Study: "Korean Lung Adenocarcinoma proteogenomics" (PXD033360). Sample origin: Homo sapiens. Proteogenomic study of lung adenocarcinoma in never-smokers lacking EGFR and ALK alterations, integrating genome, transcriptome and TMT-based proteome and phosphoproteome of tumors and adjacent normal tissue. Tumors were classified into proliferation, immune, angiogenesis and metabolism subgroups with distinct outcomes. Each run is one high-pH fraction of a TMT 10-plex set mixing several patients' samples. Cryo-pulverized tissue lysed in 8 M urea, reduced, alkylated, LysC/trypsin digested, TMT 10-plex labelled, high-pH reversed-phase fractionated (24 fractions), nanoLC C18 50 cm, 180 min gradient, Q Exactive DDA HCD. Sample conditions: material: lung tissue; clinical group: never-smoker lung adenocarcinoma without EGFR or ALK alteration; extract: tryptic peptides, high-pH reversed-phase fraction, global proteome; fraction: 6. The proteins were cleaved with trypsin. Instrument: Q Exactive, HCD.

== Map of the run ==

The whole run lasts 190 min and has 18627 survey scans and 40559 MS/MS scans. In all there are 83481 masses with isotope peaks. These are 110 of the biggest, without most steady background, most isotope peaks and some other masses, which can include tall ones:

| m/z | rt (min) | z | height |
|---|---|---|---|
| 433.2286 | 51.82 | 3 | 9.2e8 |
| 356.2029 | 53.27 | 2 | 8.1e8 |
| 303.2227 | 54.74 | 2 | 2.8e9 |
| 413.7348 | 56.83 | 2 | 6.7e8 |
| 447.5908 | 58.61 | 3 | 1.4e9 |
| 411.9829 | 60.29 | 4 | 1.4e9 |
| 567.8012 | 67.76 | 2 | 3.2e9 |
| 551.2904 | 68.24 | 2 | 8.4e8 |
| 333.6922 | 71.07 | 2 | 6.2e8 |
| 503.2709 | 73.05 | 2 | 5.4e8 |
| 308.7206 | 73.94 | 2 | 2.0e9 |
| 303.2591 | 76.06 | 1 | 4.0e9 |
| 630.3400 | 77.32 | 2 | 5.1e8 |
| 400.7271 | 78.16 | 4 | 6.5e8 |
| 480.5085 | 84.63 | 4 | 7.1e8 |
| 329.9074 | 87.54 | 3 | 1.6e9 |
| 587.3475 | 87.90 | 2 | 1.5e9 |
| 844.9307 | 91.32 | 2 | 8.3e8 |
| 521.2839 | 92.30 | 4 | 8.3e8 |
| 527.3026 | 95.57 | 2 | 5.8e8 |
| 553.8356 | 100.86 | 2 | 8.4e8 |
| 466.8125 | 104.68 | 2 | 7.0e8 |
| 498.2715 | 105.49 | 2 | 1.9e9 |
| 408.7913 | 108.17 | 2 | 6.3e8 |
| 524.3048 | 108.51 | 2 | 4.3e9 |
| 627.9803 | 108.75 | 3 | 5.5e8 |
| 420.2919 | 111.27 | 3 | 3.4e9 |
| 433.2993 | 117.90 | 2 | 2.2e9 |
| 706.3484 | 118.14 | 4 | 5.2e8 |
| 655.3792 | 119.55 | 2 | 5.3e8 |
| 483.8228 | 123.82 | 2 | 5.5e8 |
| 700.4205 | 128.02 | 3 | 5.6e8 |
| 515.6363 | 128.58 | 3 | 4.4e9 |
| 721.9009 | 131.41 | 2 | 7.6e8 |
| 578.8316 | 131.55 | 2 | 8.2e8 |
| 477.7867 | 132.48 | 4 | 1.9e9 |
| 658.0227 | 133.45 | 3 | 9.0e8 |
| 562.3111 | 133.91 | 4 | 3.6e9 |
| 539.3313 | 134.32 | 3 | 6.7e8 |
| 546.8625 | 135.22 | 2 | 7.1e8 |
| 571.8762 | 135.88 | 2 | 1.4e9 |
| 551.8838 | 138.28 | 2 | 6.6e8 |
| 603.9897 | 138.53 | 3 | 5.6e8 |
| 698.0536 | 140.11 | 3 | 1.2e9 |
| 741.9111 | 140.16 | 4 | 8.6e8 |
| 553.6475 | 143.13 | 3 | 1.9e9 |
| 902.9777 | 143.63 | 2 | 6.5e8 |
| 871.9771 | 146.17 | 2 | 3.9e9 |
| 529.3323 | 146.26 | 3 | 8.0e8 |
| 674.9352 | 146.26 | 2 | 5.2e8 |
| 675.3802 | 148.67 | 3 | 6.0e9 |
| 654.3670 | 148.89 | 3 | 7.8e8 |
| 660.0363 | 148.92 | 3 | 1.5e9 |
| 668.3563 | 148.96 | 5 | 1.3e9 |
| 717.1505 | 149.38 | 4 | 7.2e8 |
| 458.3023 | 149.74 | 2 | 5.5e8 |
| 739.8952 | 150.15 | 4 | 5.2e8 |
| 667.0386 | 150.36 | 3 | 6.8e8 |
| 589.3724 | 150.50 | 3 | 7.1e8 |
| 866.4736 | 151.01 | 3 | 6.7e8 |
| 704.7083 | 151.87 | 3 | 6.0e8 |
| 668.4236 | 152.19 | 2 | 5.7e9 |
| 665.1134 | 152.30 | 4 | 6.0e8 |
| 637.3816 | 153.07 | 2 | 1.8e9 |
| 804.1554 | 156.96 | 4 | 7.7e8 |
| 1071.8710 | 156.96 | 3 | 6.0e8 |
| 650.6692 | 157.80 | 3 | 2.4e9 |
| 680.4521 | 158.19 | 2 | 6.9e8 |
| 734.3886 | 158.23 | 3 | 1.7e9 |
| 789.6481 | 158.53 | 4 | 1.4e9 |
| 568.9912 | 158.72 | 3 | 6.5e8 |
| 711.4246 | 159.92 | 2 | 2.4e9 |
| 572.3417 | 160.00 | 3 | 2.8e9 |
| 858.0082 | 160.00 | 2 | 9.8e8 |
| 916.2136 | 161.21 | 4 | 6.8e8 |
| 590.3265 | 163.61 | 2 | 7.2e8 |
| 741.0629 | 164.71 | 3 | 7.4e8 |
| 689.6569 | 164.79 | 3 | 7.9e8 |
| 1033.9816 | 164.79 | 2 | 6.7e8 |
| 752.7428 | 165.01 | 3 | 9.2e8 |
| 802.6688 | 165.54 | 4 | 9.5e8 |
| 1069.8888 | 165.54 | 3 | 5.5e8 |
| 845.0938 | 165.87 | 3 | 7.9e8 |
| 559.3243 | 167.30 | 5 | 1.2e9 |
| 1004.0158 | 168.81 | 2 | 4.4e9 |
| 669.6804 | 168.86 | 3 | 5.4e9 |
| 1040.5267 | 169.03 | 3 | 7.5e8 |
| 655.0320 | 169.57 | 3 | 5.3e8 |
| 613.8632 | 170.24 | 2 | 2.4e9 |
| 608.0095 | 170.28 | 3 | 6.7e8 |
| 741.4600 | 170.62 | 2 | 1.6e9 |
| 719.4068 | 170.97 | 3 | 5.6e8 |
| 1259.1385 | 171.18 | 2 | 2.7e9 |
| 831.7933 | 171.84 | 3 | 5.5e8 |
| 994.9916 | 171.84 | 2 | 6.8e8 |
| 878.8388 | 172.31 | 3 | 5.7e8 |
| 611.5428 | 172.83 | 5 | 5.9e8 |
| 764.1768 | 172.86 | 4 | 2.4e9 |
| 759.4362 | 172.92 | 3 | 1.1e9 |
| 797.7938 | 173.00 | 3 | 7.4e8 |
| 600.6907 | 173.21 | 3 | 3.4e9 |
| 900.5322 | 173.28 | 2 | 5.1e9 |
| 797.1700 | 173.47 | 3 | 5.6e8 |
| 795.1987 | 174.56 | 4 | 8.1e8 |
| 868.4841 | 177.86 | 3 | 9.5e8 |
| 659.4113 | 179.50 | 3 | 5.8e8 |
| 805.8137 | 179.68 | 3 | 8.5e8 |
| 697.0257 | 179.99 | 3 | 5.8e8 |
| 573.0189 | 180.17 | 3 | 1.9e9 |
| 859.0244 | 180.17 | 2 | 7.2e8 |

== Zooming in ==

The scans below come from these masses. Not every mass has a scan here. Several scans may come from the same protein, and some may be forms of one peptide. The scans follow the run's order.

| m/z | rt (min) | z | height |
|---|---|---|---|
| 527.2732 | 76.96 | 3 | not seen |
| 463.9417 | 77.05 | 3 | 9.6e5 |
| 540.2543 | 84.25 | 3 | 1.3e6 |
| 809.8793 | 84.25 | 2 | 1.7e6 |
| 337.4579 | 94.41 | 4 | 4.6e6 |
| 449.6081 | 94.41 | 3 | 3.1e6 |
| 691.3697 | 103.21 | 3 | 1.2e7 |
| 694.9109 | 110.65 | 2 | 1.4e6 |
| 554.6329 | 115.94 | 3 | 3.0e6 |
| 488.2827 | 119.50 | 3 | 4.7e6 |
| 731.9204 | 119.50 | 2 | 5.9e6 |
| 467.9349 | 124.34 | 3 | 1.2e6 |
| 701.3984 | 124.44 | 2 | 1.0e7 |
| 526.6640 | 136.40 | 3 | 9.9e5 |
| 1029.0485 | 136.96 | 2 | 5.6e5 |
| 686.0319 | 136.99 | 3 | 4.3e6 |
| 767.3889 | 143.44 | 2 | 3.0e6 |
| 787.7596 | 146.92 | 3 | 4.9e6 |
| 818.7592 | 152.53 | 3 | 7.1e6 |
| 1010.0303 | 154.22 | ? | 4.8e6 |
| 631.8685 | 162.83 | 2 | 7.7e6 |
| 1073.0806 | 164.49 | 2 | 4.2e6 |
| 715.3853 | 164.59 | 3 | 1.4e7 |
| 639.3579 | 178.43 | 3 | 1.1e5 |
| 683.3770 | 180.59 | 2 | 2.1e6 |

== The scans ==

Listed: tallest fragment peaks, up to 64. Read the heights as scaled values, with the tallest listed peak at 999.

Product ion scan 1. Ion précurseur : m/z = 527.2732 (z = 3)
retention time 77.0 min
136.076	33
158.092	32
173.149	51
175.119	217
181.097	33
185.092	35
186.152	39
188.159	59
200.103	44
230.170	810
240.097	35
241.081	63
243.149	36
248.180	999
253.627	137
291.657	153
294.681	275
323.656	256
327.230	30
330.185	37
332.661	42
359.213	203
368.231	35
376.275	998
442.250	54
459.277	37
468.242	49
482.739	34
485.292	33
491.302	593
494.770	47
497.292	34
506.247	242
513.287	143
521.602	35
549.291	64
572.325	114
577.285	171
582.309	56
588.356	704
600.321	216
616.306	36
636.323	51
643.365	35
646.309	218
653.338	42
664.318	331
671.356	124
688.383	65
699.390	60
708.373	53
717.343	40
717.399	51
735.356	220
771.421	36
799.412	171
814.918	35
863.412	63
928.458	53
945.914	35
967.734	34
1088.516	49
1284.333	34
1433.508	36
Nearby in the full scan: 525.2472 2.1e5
Explained peaks: [(376.28, "y1"), (491.30, "y2"), (588.36, "y3"), (294.68, "y3(2+)"), (717.40, "y4"), (359.21, "b1"), (506.25, "b2"), (577.29, "b3"), (664.32, "b4"), (735.36, "b5"), (863.41, "b6"), (699.39, "y4-18"), (442.25, "b2-64"), (513.29, "b3-64"), (600.32, "b4-64"), (646.31, "b4-18"), (671.36, "b5-64"), (717.34, "b5-18"), (799.41, "b6-64"), (928.46, "b7-64"), (549.29, "a3"), (636.32, "a4"), (521.60, "precursor-17(3+)"), (200.10, "internal AQ"), (230.17, "whole tag")]
Peptide matches: {"[TMT6plex]-EM[Oxidation]ASAQEPDK[TMT6plex]": "99%"}

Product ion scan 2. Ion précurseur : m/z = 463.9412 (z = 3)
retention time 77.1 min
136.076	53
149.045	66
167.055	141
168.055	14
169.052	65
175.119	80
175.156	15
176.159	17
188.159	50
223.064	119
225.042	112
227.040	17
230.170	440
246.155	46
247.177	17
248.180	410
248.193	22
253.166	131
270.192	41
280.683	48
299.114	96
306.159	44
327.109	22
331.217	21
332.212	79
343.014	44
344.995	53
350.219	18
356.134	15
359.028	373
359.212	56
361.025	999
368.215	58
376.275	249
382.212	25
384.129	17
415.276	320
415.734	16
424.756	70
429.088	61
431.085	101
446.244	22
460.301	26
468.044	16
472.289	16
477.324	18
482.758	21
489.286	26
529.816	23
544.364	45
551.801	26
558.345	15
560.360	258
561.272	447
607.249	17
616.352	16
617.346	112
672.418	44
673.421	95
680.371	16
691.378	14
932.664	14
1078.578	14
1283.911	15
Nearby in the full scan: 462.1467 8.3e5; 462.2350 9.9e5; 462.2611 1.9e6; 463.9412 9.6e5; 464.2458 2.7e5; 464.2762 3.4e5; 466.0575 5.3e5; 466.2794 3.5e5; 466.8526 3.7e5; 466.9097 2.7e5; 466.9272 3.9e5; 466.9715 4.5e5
Explained peaks: [(376.28, "y1"), (560.36, "y3"), (280.68, "y3(2+)"), (415.28, "y5(2+)"), (359.21, "b1"), (446.24, "b2"), (561.27, "b3"), (415.73, "b5(2+)"), (350.22, "y4-17(2+)"), (331.22, "a1"), (230.17, "whole tag")]
Peptide matches: {"[TMT6plex]-ESDIRPSK[TMT6plex]": "85%", "anything else": "15%"}

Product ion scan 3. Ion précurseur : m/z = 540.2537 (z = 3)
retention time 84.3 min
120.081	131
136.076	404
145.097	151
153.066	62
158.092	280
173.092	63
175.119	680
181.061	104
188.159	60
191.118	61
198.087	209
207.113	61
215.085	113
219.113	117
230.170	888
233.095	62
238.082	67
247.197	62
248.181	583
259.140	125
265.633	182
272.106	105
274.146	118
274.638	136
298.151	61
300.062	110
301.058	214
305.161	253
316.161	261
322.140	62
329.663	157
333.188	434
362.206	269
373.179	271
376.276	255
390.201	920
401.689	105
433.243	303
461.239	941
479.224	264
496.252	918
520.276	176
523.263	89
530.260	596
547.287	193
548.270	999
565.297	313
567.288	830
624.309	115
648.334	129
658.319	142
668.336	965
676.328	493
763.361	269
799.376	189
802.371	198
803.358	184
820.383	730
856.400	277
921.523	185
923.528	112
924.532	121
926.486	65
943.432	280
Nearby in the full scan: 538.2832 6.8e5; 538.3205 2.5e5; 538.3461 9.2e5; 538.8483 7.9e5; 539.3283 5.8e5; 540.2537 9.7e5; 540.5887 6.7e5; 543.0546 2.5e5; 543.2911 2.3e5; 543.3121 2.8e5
Explained peaks: [(175.12, "y1"), (333.19, "y3"), (496.25, "y4"), (567.29, "y5"), (668.34, "y6"), (799.38, "y7"), (856.40, "y8"), (943.43, "y9"), (390.20, "b1"), (461.24, "b2"), (548.27, "b3"), (676.33, "b4"), (763.36, "b5"), (820.38, "b6"), (158.09, "y1-17"), (259.14, "y2-17"), (316.16, "y3-17"), (479.22, "y4-17"), (530.26, "b3-18"), (658.32, "b4-18"), (802.37, "b6-18"), (803.36, "b6-17"), (362.21, "a1"), (433.24, "a2"), (520.28, "a3"), (648.33, "a4"), (145.10, "internal TA-28"), (173.09, "internal TA"), (215.09, "internal MT-18"), (233.10, "internal MT"), (322.14, "internal YGT"), (136.08, "imm(Y)"), (230.17, "whole tag")]
Peptide matches: {"[TMT6plex]-C[Carbamidomethyl]ASQSGMTAYGTR": "99%"}

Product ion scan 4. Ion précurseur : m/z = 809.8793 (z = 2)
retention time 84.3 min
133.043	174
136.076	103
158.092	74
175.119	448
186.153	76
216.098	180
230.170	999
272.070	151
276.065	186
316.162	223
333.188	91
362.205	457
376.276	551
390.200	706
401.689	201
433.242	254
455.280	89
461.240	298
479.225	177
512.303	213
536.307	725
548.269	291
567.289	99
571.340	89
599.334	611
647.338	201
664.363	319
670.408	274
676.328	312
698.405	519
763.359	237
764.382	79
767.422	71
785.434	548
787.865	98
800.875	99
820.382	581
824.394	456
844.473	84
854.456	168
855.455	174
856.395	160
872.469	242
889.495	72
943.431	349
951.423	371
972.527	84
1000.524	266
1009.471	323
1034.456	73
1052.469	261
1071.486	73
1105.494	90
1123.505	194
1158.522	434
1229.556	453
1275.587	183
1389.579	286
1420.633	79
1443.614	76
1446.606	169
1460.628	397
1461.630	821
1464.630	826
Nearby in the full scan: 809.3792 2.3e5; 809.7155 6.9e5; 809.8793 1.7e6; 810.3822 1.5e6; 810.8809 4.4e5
Same neutral mass as scan 3, at another charge and at about the same time. Recurring here: scan 3's b4, b5, b6, y1, y3, y5, y8 and y9.
Explained peaks: [(175.12, "y1"), (333.19, "y3"), (567.29, "y5"), (856.40, "y8"), (943.43, "y9"), (1071.49, "y10"), (1158.52, "y11"), (1229.56, "y12"), (390.20, "b1"), (461.24, "b2"), (548.27, "b3"), (676.33, "b4"), (763.36, "b5"), (820.38, "b6"), (951.42, "b7"), (1052.47, "b8"), (1123.51, "b9"), (158.09, "y1-17"), (316.16, "y3-17"), (479.23, "y4-17"), (1034.46, "b8-18"), (1105.49, "b9-18"), (362.21, "a1"), (433.24, "a2"), (800.88, "precursor-18(2+)"), (133.04, "imm(C(cam))"), (136.08, "imm(Y)"), (230.17, "whole tag")]
Peptide matches: {"[TMT6plex]-C[Carbamidomethyl]ASQSGMTAYGTR": "99%"}

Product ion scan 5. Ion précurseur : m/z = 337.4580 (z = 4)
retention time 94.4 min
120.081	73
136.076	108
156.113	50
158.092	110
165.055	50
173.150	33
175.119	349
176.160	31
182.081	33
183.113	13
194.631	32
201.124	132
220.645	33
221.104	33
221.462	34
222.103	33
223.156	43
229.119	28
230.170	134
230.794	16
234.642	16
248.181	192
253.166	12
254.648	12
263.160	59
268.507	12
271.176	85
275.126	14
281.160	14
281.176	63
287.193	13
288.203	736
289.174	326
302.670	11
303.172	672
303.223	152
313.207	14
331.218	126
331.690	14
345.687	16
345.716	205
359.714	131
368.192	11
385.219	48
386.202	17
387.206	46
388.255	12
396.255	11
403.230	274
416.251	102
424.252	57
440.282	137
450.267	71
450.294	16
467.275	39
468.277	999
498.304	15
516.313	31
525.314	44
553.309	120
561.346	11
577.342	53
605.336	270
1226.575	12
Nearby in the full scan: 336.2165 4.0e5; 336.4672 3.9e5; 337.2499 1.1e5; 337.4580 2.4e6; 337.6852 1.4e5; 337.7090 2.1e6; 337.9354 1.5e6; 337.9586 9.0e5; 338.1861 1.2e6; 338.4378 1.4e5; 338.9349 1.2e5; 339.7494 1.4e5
Explained peaks: [(175.12, "y1"), (288.20, "y2"), (403.23, "y3"), (516.31, "y4"), (331.22, "b1"), (468.28, "b2"), (234.64, "b2(2+)"), (605.34, "b3"), (303.17, "b3(2+)"), (359.71, "b4(2+)"), (416.25, "b5(2+)"), (158.09, "y1-17"), (271.18, "y2-17"), (385.22, "y3-18"), (386.20, "y3-17"), (498.30, "y4-18"), (450.27, "b2-18"), (303.22, "a1"), (577.34, "a3"), (201.12, "internal ID-28"), (229.12, "internal ID"), (275.13, "internal HH"), (230.17, "whole tag")]
Peptide matches: {"[TMT6plex]-THHILIDLR": "99%"}

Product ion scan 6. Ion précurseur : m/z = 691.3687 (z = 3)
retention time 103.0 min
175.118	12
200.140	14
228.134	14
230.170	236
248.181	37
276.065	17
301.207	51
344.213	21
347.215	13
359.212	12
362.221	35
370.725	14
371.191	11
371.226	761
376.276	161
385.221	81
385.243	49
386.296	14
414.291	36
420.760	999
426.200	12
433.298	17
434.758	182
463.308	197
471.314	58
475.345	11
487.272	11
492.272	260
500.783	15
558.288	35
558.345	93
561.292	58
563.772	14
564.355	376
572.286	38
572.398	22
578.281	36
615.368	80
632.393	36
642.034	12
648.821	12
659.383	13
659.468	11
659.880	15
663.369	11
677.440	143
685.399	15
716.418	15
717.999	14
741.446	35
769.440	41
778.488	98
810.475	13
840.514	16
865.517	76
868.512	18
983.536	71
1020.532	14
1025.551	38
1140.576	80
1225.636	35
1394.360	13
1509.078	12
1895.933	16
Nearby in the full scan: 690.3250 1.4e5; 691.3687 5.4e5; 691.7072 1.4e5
Explained peaks: [(376.28, "y1"), (463.31, "y2"), (564.36, "y3"), (677.44, "y4"), (778.49, "y5"), (865.52, "y6"), (1025.55, "y7"), (1140.58, "y8"), (301.21, "b1"), (414.29, "b2"), (471.31, "b3"), (558.35, "b4"), (615.37, "b5"), (769.44, "b7-64"), (868.51, "b8-64"), (983.54, "b9-64"), (386.30, "a2"), (230.17, "whole tag")]
Peptide matches: {"[TMT6plex]-ALGSGM[Oxidation]AVDC[Carbamidomethyl]STLTSK[TMT6plex]": "90%"}

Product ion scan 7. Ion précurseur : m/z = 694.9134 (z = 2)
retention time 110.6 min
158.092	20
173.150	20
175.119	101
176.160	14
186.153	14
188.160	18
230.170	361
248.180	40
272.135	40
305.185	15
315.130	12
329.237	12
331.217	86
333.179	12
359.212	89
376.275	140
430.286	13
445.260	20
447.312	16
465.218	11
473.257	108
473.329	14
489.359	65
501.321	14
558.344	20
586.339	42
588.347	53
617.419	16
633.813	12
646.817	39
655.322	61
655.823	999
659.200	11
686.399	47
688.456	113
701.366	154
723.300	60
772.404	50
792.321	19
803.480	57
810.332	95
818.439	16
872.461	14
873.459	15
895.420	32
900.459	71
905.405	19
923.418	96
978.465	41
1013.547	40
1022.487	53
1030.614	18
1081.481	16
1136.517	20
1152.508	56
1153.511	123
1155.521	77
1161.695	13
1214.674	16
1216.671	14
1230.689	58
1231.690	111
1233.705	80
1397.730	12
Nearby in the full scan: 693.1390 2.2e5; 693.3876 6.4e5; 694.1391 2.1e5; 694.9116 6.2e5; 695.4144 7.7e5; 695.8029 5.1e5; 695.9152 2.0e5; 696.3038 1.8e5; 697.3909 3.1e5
Explained peaks: [(376.28, "y1"), (489.36, "y2"), (617.42, "y3"), (688.46, "y4"), (803.48, "y5"), (1030.61, "y7"), (359.21, "b1"), (473.26, "b2"), (586.34, "b3"), (701.37, "b4"), (772.40, "b5"), (900.46, "b6"), (1013.55, "b7"), (331.22, "a1"), (445.26, "a2"), (558.34, "a3"), (872.46, "a6"), (686.40, "precursor-17(2+)"), (315.13, "internal DAQ"), (230.17, "whole tag")]
Peptide matches: {"[TMT6plex]-ENIDAQLK[TMT6plex]": "99%"}

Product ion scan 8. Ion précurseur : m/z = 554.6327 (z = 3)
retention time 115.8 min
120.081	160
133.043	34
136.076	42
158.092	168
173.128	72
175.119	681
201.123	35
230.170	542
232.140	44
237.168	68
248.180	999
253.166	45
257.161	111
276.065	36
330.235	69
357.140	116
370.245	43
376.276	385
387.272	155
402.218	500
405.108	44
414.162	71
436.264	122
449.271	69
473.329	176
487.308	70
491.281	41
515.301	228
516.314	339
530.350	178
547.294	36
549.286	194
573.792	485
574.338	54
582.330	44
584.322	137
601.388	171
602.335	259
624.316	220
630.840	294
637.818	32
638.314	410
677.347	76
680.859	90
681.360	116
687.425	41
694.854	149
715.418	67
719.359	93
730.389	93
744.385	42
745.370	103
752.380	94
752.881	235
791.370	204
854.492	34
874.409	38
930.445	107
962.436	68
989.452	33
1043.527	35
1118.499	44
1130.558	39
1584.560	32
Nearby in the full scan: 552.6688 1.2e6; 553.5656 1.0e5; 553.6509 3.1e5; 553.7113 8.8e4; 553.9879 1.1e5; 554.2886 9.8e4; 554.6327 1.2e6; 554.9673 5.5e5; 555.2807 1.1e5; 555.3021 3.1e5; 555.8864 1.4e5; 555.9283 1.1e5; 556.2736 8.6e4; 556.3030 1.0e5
Explained peaks: [(175.12, "y1"), (387.27, "y3"), (516.31, "y4"), (791.37, "y6"), (630.84, "y10(2+)"), (402.22, "b2"), (515.30, "b3"), (602.34, "b4"), (715.42, "b5"), (436.26, "b6(2+)"), (573.79, "b8(2+)"), (638.31, "b9(2+)"), (694.85, "b10(2+)"), (744.39, "b11(2+)"), (158.09, "y1-17"), (257.16, "y2-17"), (370.25, "y3-17"), (930.45, "y7-17"), (1043.53, "y8-17"), (1130.56, "y9-17"), (584.32, "b4-18"), (854.49, "b6-17"), (487.31, "a3"), (574.34, "a4"), (687.43, "a5"), (173.13, "internal LS-28"), (201.12, "internal LS"), (276.07, "internal C[Carbamidomethyl]D"), (405.11, "internal C[Carbamidomethyl]DE"), (133.04, "imm(C(cam))"), (230.17, "whole tag")]
Peptide matches: {"[TMT6plex]-GDLSLRC[Carbamidomethyl]DELVR": "99%"}

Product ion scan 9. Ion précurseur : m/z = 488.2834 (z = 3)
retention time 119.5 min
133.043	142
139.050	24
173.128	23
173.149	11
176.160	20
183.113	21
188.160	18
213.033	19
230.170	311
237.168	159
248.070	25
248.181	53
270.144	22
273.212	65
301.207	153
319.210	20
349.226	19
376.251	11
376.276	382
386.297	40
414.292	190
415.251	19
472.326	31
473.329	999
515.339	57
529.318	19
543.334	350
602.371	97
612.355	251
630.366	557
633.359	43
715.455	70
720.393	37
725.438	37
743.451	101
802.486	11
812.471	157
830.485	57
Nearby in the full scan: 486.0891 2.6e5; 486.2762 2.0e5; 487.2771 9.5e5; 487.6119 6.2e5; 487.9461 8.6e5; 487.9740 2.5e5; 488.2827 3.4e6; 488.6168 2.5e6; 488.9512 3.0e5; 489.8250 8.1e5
Explained peaks: [(376.28, "y1"), (473.33, "y2"), (237.17, "y2(2+)"), (633.36, "y3"), (720.39, "y4"), (301.21, "b1"), (414.29, "b2"), (543.33, "b3"), (630.37, "b4"), (743.45, "b5"), (830.49, "b6"), (612.36, "b4-18"), (725.44, "b5-18"), (812.47, "b6-18"), (273.21, "a1"), (386.30, "a2"), (515.34, "a3"), (602.37, "a4"), (715.46, "a5"), (802.49, "a6"), (248.07, "internal SC[Carbamidomethyl]"), (133.04, "imm(C(cam))"), (230.17, "whole tag")]
Peptide matches: {"[TMT6plex]-ALESLSC[Carbamidomethyl]PK[TMT6plex]": "99%"}

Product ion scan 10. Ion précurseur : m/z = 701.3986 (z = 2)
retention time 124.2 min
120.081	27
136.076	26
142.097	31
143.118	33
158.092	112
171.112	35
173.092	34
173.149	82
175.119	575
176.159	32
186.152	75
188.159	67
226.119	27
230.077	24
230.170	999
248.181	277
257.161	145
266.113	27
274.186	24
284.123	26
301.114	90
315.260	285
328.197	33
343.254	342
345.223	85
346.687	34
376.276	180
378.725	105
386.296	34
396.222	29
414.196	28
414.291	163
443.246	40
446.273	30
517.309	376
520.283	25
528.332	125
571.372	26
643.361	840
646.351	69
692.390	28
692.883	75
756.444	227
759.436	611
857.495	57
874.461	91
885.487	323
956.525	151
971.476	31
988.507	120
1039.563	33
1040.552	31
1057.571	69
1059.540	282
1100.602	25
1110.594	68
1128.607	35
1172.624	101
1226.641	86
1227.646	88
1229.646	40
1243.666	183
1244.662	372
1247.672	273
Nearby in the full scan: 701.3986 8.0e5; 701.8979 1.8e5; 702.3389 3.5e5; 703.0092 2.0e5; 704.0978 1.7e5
Explained peaks: [(175.12, "y1"), (274.19, "y2"), (345.22, "y3"), (446.27, "y4"), (517.31, "y5"), (646.35, "y6"), (759.44, "y7"), (874.46, "y8"), (988.51, "y9"), (1059.54, "y10"), (343.25, "b1"), (414.29, "b2"), (528.33, "b3"), (643.36, "b4"), (756.44, "b5"), (885.49, "b6"), (956.53, "b7"), (1057.57, "b8"), (1128.61, "b9"), (158.09, "y1-17"), (257.16, "y2-17"), (328.20, "y3-17"), (971.48, "y9-17"), (1039.56, "b8-18"), (1040.55, "b8-17"), (1110.59, "b9-18"), (315.26, "a1"), (386.30, "a2"), (857.50, "a6"), (692.39, "precursor-18(2+)"), (692.88, "precursor-17(2+)"), (143.12, "internal AV-28"), (171.11, "internal AV"), (173.09, "internal AT"), (230.08, "internal ND"), (301.11, "internal AND"), (414.20, "internal ANDI"), (230.17, "whole tag")]
Peptide matches: {"[TMT6plex]-LANDIEATAVR": "99%"}

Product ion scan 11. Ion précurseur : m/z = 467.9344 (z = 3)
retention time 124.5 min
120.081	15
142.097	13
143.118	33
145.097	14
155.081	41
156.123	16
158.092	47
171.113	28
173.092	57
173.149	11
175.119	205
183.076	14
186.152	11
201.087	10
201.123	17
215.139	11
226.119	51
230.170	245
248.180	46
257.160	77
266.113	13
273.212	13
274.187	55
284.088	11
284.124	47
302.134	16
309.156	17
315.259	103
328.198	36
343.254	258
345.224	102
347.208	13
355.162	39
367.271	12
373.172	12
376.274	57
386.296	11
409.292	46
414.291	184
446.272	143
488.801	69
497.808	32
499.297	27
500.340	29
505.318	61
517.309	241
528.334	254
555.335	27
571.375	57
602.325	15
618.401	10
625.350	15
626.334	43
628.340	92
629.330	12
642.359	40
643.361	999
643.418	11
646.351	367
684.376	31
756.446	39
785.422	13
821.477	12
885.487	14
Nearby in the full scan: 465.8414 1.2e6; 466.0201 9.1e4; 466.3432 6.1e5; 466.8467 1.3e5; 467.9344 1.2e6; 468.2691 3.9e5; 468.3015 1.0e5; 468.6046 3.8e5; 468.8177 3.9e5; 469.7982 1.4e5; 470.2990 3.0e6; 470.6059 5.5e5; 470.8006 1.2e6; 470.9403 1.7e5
The same neutral mass as scan 10, at another charge and at about the same time. Recurring here: scan 10's b5, b6, y1, y2, y3, y4, y5 and y6.
Explained peaks: [(175.12, "y1"), (274.19, "y2"), (345.22, "y3"), (446.27, "y4"), (517.31, "y5"), (646.35, "y6"), (343.25, "b1"), (414.29, "b2"), (528.33, "b3"), (643.36, "b4"), (756.45, "b5"), (885.49, "b6"), (158.09, "y1-17"), (257.16, "y2-17"), (328.20, "y3-17"), (499.30, "y5-18"), (628.34, "y6-18"), (629.33, "y6-17"), (625.35, "b4-18"), (626.33, "b4-17"), (315.26, "a1"), (386.30, "a2"), (500.34, "a3"), (143.12, "internal AV-28"), (145.10, "internal AT-28"), (155.08, "internal AT-18"), (171.11, "internal AV"), (173.09, "internal AT"), (183.08, "internal EA-18"), (201.09, "internal EA"), (284.12, "internal EAT-18"), (302.13, "internal EAT"), (373.17, "internal EATA"), (230.17, "whole tag")]
Peptide matches: {"[TMT6plex]-LANDIEATAVR": "99%"}

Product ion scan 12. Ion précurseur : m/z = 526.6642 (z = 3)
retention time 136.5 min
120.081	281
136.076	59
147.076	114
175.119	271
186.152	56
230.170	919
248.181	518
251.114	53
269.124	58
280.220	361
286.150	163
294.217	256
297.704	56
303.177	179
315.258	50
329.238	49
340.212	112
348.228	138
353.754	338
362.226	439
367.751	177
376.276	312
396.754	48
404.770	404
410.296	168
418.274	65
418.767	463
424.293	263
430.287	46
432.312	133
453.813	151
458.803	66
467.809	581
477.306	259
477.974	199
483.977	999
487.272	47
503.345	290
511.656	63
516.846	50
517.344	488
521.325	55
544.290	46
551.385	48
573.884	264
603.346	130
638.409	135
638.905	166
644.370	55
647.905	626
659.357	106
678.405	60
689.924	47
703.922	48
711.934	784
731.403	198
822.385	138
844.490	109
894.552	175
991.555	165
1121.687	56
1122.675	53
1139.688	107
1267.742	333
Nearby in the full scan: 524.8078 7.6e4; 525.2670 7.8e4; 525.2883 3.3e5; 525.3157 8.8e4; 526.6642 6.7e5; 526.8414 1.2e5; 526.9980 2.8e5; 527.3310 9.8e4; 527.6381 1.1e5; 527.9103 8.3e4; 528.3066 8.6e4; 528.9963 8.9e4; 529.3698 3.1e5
Explained peaks: [(147.08, "y1"), (303.18, "y2"), (644.37, "y5"), (731.40, "y6"), (844.49, "y7"), (991.56, "y8"), (294.22, "b1(2+)"), (367.75, "b2(2+)"), (424.29, "b3(2+)"), (467.81, "b4(2+)"), (517.34, "b5(2+)"), (573.88, "b6(2+)"), (638.41, "b7(2+)"), (286.15, "y2-17"), (487.27, "y8-18(2+)"), (458.80, "b4-18(2+)"), (120.08, "imm(F)"), (230.17, "whole tag"), (638.91, "b7(2+) 13C")]
Peptide matches: {"[TMT6plex]-K[TMT6plex]FLSVLERQ": "99%"}

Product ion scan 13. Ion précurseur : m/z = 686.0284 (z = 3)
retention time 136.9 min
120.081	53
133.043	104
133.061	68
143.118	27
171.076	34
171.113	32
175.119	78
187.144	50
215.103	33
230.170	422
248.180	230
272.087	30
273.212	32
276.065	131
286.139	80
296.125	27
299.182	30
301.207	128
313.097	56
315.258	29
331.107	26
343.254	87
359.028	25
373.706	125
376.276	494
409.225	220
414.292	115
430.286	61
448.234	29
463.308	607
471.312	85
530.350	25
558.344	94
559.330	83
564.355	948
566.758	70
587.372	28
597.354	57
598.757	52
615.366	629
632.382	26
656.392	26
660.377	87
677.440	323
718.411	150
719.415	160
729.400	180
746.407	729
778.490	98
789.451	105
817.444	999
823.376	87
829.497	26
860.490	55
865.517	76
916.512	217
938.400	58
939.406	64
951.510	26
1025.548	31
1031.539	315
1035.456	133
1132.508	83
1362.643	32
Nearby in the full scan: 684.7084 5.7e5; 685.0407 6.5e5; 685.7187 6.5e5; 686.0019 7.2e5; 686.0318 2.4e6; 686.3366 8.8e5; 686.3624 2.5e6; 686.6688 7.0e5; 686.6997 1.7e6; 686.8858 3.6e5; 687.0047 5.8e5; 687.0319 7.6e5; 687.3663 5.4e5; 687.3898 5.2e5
Compared with scan 6, this peptide measures about 16.02 Da lighter. Recurring here: scan 6's b5, y1, y2, y3, y4, y5, y6 and y7.
Explained peaks: [(376.28, "y1"), (463.31, "y2"), (564.36, "y3"), (677.44, "y4"), (778.49, "y5"), (865.52, "y6"), (1025.55, "y7"), (301.21, "b1"), (414.29, "b2"), (471.31, "b3"), (558.34, "b4"), (615.37, "b5"), (746.41, "b6"), (817.44, "b7"), (916.51, "b8"), (1031.54, "b9"), (597.35, "b5-18"), (273.21, "a1"), (530.35, "a4"), (587.37, "a5"), (718.41, "a6"), (789.45, "a7"), (143.12, "internal LG-28"), (171.11, "internal LG"), (215.10, "internal VD"), (276.07, "internal DC[Carbamidomethyl]"), (286.14, "internal AVD"), (133.04, "imm(C(cam))"), (230.17, "whole tag")]
Peptide matches: {"[TMT6plex]-ALGSGMAVDC[Carbamidomethyl]STLTSK[TMT6plex]": "90%"}
Another precursor seems to contribute: [TMT6plex]-ISETSLPPDM[Oxidation]YEC[Carbamidomethyl]LR (3+), giving y1 175.12, b2 430.29, y3 448.23, b3 559.33, b4 660.38, b6 860.49

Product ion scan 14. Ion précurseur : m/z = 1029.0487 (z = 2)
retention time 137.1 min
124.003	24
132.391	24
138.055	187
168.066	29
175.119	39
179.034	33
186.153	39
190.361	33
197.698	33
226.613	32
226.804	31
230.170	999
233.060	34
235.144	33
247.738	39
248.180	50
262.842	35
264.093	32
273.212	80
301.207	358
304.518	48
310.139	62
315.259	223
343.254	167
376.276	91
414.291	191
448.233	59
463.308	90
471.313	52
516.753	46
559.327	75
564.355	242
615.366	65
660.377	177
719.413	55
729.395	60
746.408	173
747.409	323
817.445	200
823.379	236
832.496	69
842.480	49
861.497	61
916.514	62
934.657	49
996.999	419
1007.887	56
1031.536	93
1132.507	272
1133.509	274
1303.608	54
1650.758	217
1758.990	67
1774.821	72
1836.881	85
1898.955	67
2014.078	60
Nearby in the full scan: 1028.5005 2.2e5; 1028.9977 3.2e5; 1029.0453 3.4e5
Explained peaks: [(376.28, "y1"), (463.31, "y2"), (564.36, "y3"), (301.21, "b1"), (414.29, "b2"), (471.31, "b3"), (615.37, "b5"), (746.41, "b6"), (817.45, "b7"), (916.51, "b8"), (1031.54, "b9"), (273.21, "a1"), (230.17, "whole tag"), (747.41, "b6 13C")]
Peptide matches: {"[TMT6plex]-ALGSGMAVDC[Carbamidomethyl]STLTSK[TMT6plex] as its M+1 isotope": "99%"}

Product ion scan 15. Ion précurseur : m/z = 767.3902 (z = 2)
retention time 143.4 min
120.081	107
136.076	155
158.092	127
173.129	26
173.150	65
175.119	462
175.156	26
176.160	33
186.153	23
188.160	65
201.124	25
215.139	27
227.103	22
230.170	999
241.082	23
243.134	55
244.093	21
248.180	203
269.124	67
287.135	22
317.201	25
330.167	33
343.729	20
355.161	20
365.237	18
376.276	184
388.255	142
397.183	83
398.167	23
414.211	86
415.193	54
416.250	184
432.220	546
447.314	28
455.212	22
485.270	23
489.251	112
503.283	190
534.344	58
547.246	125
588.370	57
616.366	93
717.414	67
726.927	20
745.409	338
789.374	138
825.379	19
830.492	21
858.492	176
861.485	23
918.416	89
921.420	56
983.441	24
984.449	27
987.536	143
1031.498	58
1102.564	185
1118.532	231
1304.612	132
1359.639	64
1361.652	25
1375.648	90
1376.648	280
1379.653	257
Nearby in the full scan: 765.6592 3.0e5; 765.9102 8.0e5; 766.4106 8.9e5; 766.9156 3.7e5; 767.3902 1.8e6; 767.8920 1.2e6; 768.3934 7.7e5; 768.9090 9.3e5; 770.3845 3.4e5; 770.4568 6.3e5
Explained peaks: [(175.12, "y1"), (432.22, "y3"), (547.25, "y4"), (789.37, "y6"), (918.42, "y7"), (1031.50, "y8"), (1118.53, "y9"), (416.25, "b1"), (503.28, "b2"), (616.37, "b3"), (745.41, "b4"), (858.49, "b5"), (987.54, "b6"), (1102.56, "b7"), (158.09, "y1-17"), (287.14, "y2-17"), (414.21, "y3-18"), (415.19, "y3-17"), (485.27, "b2-18"), (388.26, "a1"), (588.37, "a3"), (717.41, "a4"), (830.49, "a5"), (173.13, "internal SL-28"), (201.12, "internal SL"), (215.14, "internal LE-28"), (243.13, "internal LE"), (244.09, "internal DQ"), (330.17, "internal SLE"), (230.17, "whole tag")]
Peptide matches: {"[TMT6plex]-WSLELEDQER": "99%"}

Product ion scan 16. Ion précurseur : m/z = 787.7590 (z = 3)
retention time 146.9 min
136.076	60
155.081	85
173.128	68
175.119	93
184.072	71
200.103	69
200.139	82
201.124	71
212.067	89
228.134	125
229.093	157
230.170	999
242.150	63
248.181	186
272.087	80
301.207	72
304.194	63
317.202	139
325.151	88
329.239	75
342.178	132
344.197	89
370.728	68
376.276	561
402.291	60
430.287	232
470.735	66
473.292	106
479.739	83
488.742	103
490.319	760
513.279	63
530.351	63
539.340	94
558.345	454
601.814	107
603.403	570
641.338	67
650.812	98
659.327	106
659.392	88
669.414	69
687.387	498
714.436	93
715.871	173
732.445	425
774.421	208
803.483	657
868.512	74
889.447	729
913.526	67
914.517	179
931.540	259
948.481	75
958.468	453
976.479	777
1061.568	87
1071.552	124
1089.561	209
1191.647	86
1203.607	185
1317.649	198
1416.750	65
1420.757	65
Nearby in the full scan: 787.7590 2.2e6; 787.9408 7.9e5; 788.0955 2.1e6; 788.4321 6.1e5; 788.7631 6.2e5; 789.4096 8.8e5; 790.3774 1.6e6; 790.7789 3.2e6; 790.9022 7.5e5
Explained peaks: [(376.28, "y1"), (490.32, "y2"), (603.40, "y3"), (732.45, "y4"), (803.48, "y5"), (931.54, "y6"), (317.20, "b1"), (430.29, "b2"), (558.35, "b3"), (687.39, "b4"), (774.42, "b5"), (889.45, "b6"), (976.48, "b7"), (1089.56, "b8"), (1203.61, "b9"), (1317.65, "b10"), (473.29, "y2-17"), (714.44, "y4-18"), (913.53, "y6-18"), (914.52, "y6-17"), (958.47, "b7-18"), (1071.55, "b8-18"), (402.29, "a2"), (530.35, "a3"), (659.39, "a4"), (948.48, "a7"), (1061.57, "a8"), (173.13, "internal SI-28"), (200.10, "internal QA"), (200.14, "internal IN-28"), (201.12, "internal SI"), (228.13, "internal IN"), (229.09, "internal NN"), (242.15, "internal LQ"), (342.18, "internal INN"), (230.17, "whole tag")]
Peptide matches: {"[TMT6plex]-SLQESDSINNLQAELNK[TMT6plex]": "99%"}

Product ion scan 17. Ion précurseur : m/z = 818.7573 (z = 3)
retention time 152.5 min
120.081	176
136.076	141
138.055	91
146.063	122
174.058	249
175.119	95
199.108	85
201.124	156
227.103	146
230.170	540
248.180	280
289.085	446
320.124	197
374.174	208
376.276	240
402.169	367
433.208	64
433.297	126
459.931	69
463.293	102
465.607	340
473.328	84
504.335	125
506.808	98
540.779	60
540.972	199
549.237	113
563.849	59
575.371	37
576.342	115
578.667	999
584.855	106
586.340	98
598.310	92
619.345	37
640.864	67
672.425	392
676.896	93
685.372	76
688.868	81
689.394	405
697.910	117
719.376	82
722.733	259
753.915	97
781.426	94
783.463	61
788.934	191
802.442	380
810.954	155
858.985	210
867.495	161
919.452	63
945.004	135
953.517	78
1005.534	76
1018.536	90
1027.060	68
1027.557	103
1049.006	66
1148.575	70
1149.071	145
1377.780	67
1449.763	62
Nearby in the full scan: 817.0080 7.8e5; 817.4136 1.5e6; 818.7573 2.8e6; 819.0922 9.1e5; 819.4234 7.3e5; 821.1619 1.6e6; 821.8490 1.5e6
Explained peaks: [(376.28, "y1"), (433.30, "y2"), (504.34, "y3"), (575.37, "y4"), (672.43, "y5"), (463.29, "y7(2+)"), (506.81, "y8(2+)"), (584.86, "y9(2+)"), (697.91, "y11(2+)"), (810.95, "y13(2+)"), (867.50, "y14(2+)"), (953.52, "y16(2+)"), (1027.06, "y17(2+)"), (722.73, "y18(3+)"), (174.06, "b1"), (289.09, "b2"), (402.17, "b3"), (549.24, "b4"), (576.34, "y9-17(2+)"), (640.86, "y10-17(2+)"), (1377.78, "y11-17"), (689.39, "y11-17(2+)"), (753.92, "y12-17(2+)"), (802.44, "y13-17(2+)"), (858.99, "y14-17(2+)"), (945.00, "y16-17(2+)"), (1018.54, "y17-17(2+)"), (146.06, "a1"), (374.17, "a3"), (199.11, "internal PE-28"), (227.10, "internal PE"), (320.12, "internal FGD"), (433.21, "internal DLFG"), (120.08, "imm(F)"), (230.17, "whole tag"), (1027.56, "y17(2+) 13C")]
Peptide matches: {"[Acetyl]-MDLFGDLPEPERSPRPAAGK[TMT6plex]": "99%"}

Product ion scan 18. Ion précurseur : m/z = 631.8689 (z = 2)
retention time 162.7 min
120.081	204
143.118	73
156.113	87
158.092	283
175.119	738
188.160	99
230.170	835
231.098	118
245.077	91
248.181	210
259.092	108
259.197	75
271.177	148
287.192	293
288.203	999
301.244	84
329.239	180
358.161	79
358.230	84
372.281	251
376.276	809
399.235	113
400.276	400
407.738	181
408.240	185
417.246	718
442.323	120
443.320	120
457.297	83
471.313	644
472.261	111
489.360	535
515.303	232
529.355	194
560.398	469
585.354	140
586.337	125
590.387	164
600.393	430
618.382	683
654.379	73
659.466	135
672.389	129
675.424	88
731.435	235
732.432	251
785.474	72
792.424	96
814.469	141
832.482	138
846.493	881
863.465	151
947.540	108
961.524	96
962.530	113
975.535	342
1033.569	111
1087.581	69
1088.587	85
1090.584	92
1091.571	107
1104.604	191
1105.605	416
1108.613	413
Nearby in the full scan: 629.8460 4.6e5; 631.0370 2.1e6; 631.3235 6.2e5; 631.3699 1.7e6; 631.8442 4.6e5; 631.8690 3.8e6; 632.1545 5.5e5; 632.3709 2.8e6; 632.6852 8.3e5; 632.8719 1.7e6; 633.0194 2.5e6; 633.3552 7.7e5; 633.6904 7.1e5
Explained peaks: [(175.12, "y1"), (288.20, "y2"), (417.25, "y3"), (792.42, "y6"), (863.47, "y7"), (287.19, "b1"), (400.28, "b2"), (471.31, "b3"), (618.38, "b4"), (846.49, "b6"), (975.54, "b7"), (158.09, "y1-17"), (271.18, "y2-17"), (399.24, "y3-18"), (259.20, "a1"), (372.28, "a2"), (443.32, "a3"), (590.39, "a4"), (947.54, "a7"), (245.08, "internal DE"), (358.16, "internal LDE"), (120.08, "imm(F)"), (230.17, "whole tag")]
Peptide matches: {"[TMT6plex]-GLAFLDELR": "99%"}

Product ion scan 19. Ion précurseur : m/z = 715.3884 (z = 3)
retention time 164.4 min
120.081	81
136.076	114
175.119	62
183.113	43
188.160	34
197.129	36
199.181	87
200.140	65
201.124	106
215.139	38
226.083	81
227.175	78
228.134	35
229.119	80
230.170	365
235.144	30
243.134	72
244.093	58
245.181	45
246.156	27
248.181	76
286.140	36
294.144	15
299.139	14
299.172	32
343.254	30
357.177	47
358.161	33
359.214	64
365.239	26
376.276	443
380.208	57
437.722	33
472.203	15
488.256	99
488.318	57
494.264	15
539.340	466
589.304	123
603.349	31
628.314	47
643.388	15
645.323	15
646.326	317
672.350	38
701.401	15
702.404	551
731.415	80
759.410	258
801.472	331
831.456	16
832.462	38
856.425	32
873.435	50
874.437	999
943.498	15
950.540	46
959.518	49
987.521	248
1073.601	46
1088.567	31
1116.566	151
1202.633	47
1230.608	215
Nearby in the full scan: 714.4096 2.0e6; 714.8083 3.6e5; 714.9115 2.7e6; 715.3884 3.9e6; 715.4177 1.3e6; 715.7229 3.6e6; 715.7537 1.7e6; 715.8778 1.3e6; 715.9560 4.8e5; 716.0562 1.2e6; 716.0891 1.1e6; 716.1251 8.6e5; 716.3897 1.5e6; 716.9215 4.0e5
Explained peaks: [(376.28, "y1"), (539.34, "y2"), (702.40, "y3"), (801.47, "y4"), (359.21, "b1"), (488.26, "b2"), (589.30, "b3"), (646.33, "b4"), (759.41, "b5"), (874.44, "b6"), (987.52, "b7"), (1116.57, "b8"), (1230.61, "b9"), (628.31, "b4-18"), (856.43, "b6-18"), (731.42, "a5"), (1088.57, "a8"), (200.14, "internal NI-28"), (201.12, "internal ID-28"), (215.14, "internal LE-28"), (226.08, "internal EN-18"), (228.13, "internal NI"), (229.12, "internal ID"), (243.13, "internal LE"), (244.09, "internal EN"), (286.14, "internal GID"), (357.18, "internal LEN"), (358.16, "internal DLE"), (472.20, "internal DLEN"), (136.08, "imm(Y)"), (230.17, "whole tag")]
Peptide matches: {"[TMT6plex]-EETGIDLENIVYYK[TMT6plex]": "99%"}

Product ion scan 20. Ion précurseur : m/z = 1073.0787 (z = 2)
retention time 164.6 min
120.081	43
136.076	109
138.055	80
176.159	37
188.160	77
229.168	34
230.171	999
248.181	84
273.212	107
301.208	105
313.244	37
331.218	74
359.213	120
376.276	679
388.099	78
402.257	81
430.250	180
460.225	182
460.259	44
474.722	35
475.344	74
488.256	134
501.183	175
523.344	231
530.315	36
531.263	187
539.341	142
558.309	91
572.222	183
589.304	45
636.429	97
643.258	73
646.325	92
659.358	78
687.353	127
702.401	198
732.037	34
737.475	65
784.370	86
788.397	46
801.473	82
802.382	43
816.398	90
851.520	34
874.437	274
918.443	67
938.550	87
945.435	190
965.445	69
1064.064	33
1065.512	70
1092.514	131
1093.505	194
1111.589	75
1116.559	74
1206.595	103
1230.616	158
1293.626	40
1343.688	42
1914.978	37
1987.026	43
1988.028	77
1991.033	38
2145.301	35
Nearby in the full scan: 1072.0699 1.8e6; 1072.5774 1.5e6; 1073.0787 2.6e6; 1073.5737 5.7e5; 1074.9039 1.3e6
Explained peaks: [(376.28, "y1"), (539.34, "y2"), (702.40, "y3"), (801.47, "y4"), (359.21, "b1"), (488.26, "b2"), (589.30, "b3"), (646.33, "b4"), (874.44, "b6"), (1116.56, "b8"), (1230.62, "b9"), (1343.69, "b10"), (331.22, "a1"), (460.26, "a2"), (1064.06, "precursor-17(2+)"), (136.08, "imm(Y)"), (230.17, "whole tag")]
Peptide matches: {"[TMT6plex]-EETGIDLENIVYYK[TMT6plex] as its M+1 isotope": "99%"}

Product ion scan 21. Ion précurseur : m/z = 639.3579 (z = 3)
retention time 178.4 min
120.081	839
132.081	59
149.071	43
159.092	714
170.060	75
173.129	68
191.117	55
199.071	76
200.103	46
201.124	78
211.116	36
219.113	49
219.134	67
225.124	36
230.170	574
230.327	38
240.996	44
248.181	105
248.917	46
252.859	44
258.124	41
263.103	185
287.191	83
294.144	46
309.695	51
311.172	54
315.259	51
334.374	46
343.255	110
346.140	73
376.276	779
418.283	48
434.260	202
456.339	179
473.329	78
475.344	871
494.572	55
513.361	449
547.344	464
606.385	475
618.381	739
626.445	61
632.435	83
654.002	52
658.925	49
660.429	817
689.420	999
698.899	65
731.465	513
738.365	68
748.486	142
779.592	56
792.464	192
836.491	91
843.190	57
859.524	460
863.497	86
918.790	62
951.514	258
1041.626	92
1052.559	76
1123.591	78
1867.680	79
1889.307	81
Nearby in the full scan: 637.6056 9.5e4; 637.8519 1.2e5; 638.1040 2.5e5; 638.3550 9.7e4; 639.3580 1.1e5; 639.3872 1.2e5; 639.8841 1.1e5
Explained peaks: [(376.28, "y1"), (475.34, "y2"), (606.39, "y3"), (792.46, "y4"), (863.50, "y5"), (287.19, "b1"), (434.26, "b2"), (547.34, "b3"), (618.38, "b4"), (689.42, "b5"), (836.49, "b6"), (951.51, "b7"), (1052.56, "b8"), (1123.59, "b9"), (191.12, "internal AF-28"), (219.11, "internal AF"), (258.12, "internal AW"), (263.10, "internal FD"), (120.08, "imm(F)"), (159.09, "imm(W)"), (230.17, "whole tag")]
Peptide matches: {"[TMT6plex]-GFLAAFDTAWMVK[TMT6plex] as its M+1 isotope": "99%"}

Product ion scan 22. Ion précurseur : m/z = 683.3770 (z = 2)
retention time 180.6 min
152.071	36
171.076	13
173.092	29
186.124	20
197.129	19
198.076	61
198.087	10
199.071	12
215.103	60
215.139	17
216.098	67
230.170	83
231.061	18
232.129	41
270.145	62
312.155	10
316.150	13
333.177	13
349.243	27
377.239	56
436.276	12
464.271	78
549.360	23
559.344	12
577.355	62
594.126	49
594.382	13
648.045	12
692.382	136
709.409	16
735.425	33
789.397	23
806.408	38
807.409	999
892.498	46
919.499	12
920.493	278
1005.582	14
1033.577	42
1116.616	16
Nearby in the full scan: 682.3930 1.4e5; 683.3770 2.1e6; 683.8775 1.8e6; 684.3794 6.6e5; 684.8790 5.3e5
Explained peaks: [(232.13, "y2"), (333.18, "y3"), (559.34, "y5"), (789.40, "y7"), (377.24, "b1"), (464.27, "b2"), (577.36, "b3"), (692.38, "b4"), (807.41, "b5"), (920.49, "b6"), (1033.58, "b7"), (215.10, "y2-17"), (316.15, "y3-17"), (1116.62, "b8-18"), (349.24, "a1"), (436.28, "a2"), (549.36, "a3"), (892.50, "a6"), (1005.58, "a7"), (197.13, "internal LT-18"), (198.09, "internal TN-18"), (215.14, "internal LT"), (216.10, "internal TN"), (231.06, "internal DD"), (230.17, "whole tag")]
Peptide matches: {"[TMT6plex]-FSLDDLLTNV": "99%"}

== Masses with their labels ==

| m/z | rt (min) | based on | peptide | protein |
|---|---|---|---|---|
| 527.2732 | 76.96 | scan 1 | [TMT6plex]-EM[Oxidation]ASAQEPDK[TMT6plex] | MICAL2 |
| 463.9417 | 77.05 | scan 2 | [TMT6plex]-ESDIRPSK[TMT6plex] | MICAL2 |
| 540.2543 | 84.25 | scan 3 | [TMT6plex]-C[Carbamidomethyl]ASQSGMTAYGTR | CNN2 |
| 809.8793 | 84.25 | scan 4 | [TMT6plex]-C[Carbamidomethyl]ASQSGMTAYGTR | CNN2 |
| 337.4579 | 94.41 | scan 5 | [TMT6plex]-THHILIDLR | TACSTD2 |
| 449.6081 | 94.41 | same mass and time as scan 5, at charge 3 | [TMT6plex]-THHILIDLR | TACSTD2 |
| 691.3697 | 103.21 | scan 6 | [TMT6plex]-ALGSGM[Oxidation]AVDC[Carbamidomethyl]STLTSK[TMT6plex] | TACSTD2 |
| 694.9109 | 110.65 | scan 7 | [TMT6plex]-ENIDAQLK[TMT6plex] | NUP62 |
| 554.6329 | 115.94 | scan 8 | [TMT6plex]-GDLSLRC[Carbamidomethyl]DELVR | TACSTD2 |
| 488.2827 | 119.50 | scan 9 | [TMT6plex]-ALESLSC[Carbamidomethyl]PK[TMT6plex] | H6PD |
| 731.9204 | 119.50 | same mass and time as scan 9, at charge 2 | [TMT6plex]-ALESLSC[Carbamidomethyl]PK[TMT6plex] | H6PD |
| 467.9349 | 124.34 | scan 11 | [TMT6plex]-LANDIEATAVR | H6PD |
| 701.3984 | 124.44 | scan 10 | [TMT6plex]-LANDIEATAVR | H6PD |
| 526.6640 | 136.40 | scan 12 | [TMT6plex]-K[TMT6plex]FLSVLERQ | EPHX1 |
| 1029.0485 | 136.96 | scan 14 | [TMT6plex]-ALGSGMAVDC[Carbamidomethyl]STLTSK[TMT6plex] as its M+1 isotope | TACSTD2 |
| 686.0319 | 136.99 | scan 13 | [TMT6plex]-ALGSGMAVDC[Carbamidomethyl]STLTSK[TMT6plex] | TACSTD2 |
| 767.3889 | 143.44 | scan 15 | [TMT6plex]-WSLELEDQER | NUP62 |
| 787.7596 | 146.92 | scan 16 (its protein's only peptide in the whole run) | [TMT6plex]-SLQESDSINNLQAELNK[TMT6plex] | CDK5RAP2 (rests on one peptide) |
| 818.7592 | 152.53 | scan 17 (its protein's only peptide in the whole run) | [Acetyl]-MDLFGDLPEPERSPRPAAGK[TMT6plex] | ILKAP (rests on one peptide) |
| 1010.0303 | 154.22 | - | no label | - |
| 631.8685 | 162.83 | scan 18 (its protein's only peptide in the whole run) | [TMT6plex]-GLAFLDELR | ARID2 (rests on one peptide) |
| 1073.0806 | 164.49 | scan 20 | [TMT6plex]-EETGIDLENIVYYK[TMT6plex] as its M+1 isotope | MICAL2 |
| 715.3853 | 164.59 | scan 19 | [TMT6plex]-EETGIDLENIVYYK[TMT6plex] | MICAL2 |
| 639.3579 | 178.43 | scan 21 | [TMT6plex]-GFLAAFDTAWMVK[TMT6plex] as its M+1 isotope | MICAL2 |
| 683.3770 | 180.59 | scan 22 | [TMT6plex]-FSLDDLLTNV | EPHX1 |

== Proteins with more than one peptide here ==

- Scans 1, 2, 19, 20 and 21: 4 peptides of [F-actin]-monooxygenase MICAL2 (MICAL2, O94851). These scans cover residues 280-293, 414-426, 514-521 and 598-607 of its 1957 residues.
- Scans 5, 6, 8, 13 and 14: 3 peptides of Tumor-associated calcium signal transducer 2 (TACSTD2, P09758). These scans cover residues 57-72 and 139-159 of its 323 residues.
- Scans 7 and 15: 2 peptides of Nuclear pore glycoprotein p62 (NUP62, P37198). These scans cover residues 340-349 and 438-445 of its 522 residues.
- Scans 9, 10 and 11: 2 peptides of GDH/6PGL endoplasmic bifunctional protein (H6PD, O95479). These scans cover residues 80-88 and 567-577 of its 791 residues.
- Scans 12 and 22: 2 peptides of Epoxide hydrolase 1 (EPHX1, P07099). These scans cover residues 349-358 and 447-455 of its 455 residues.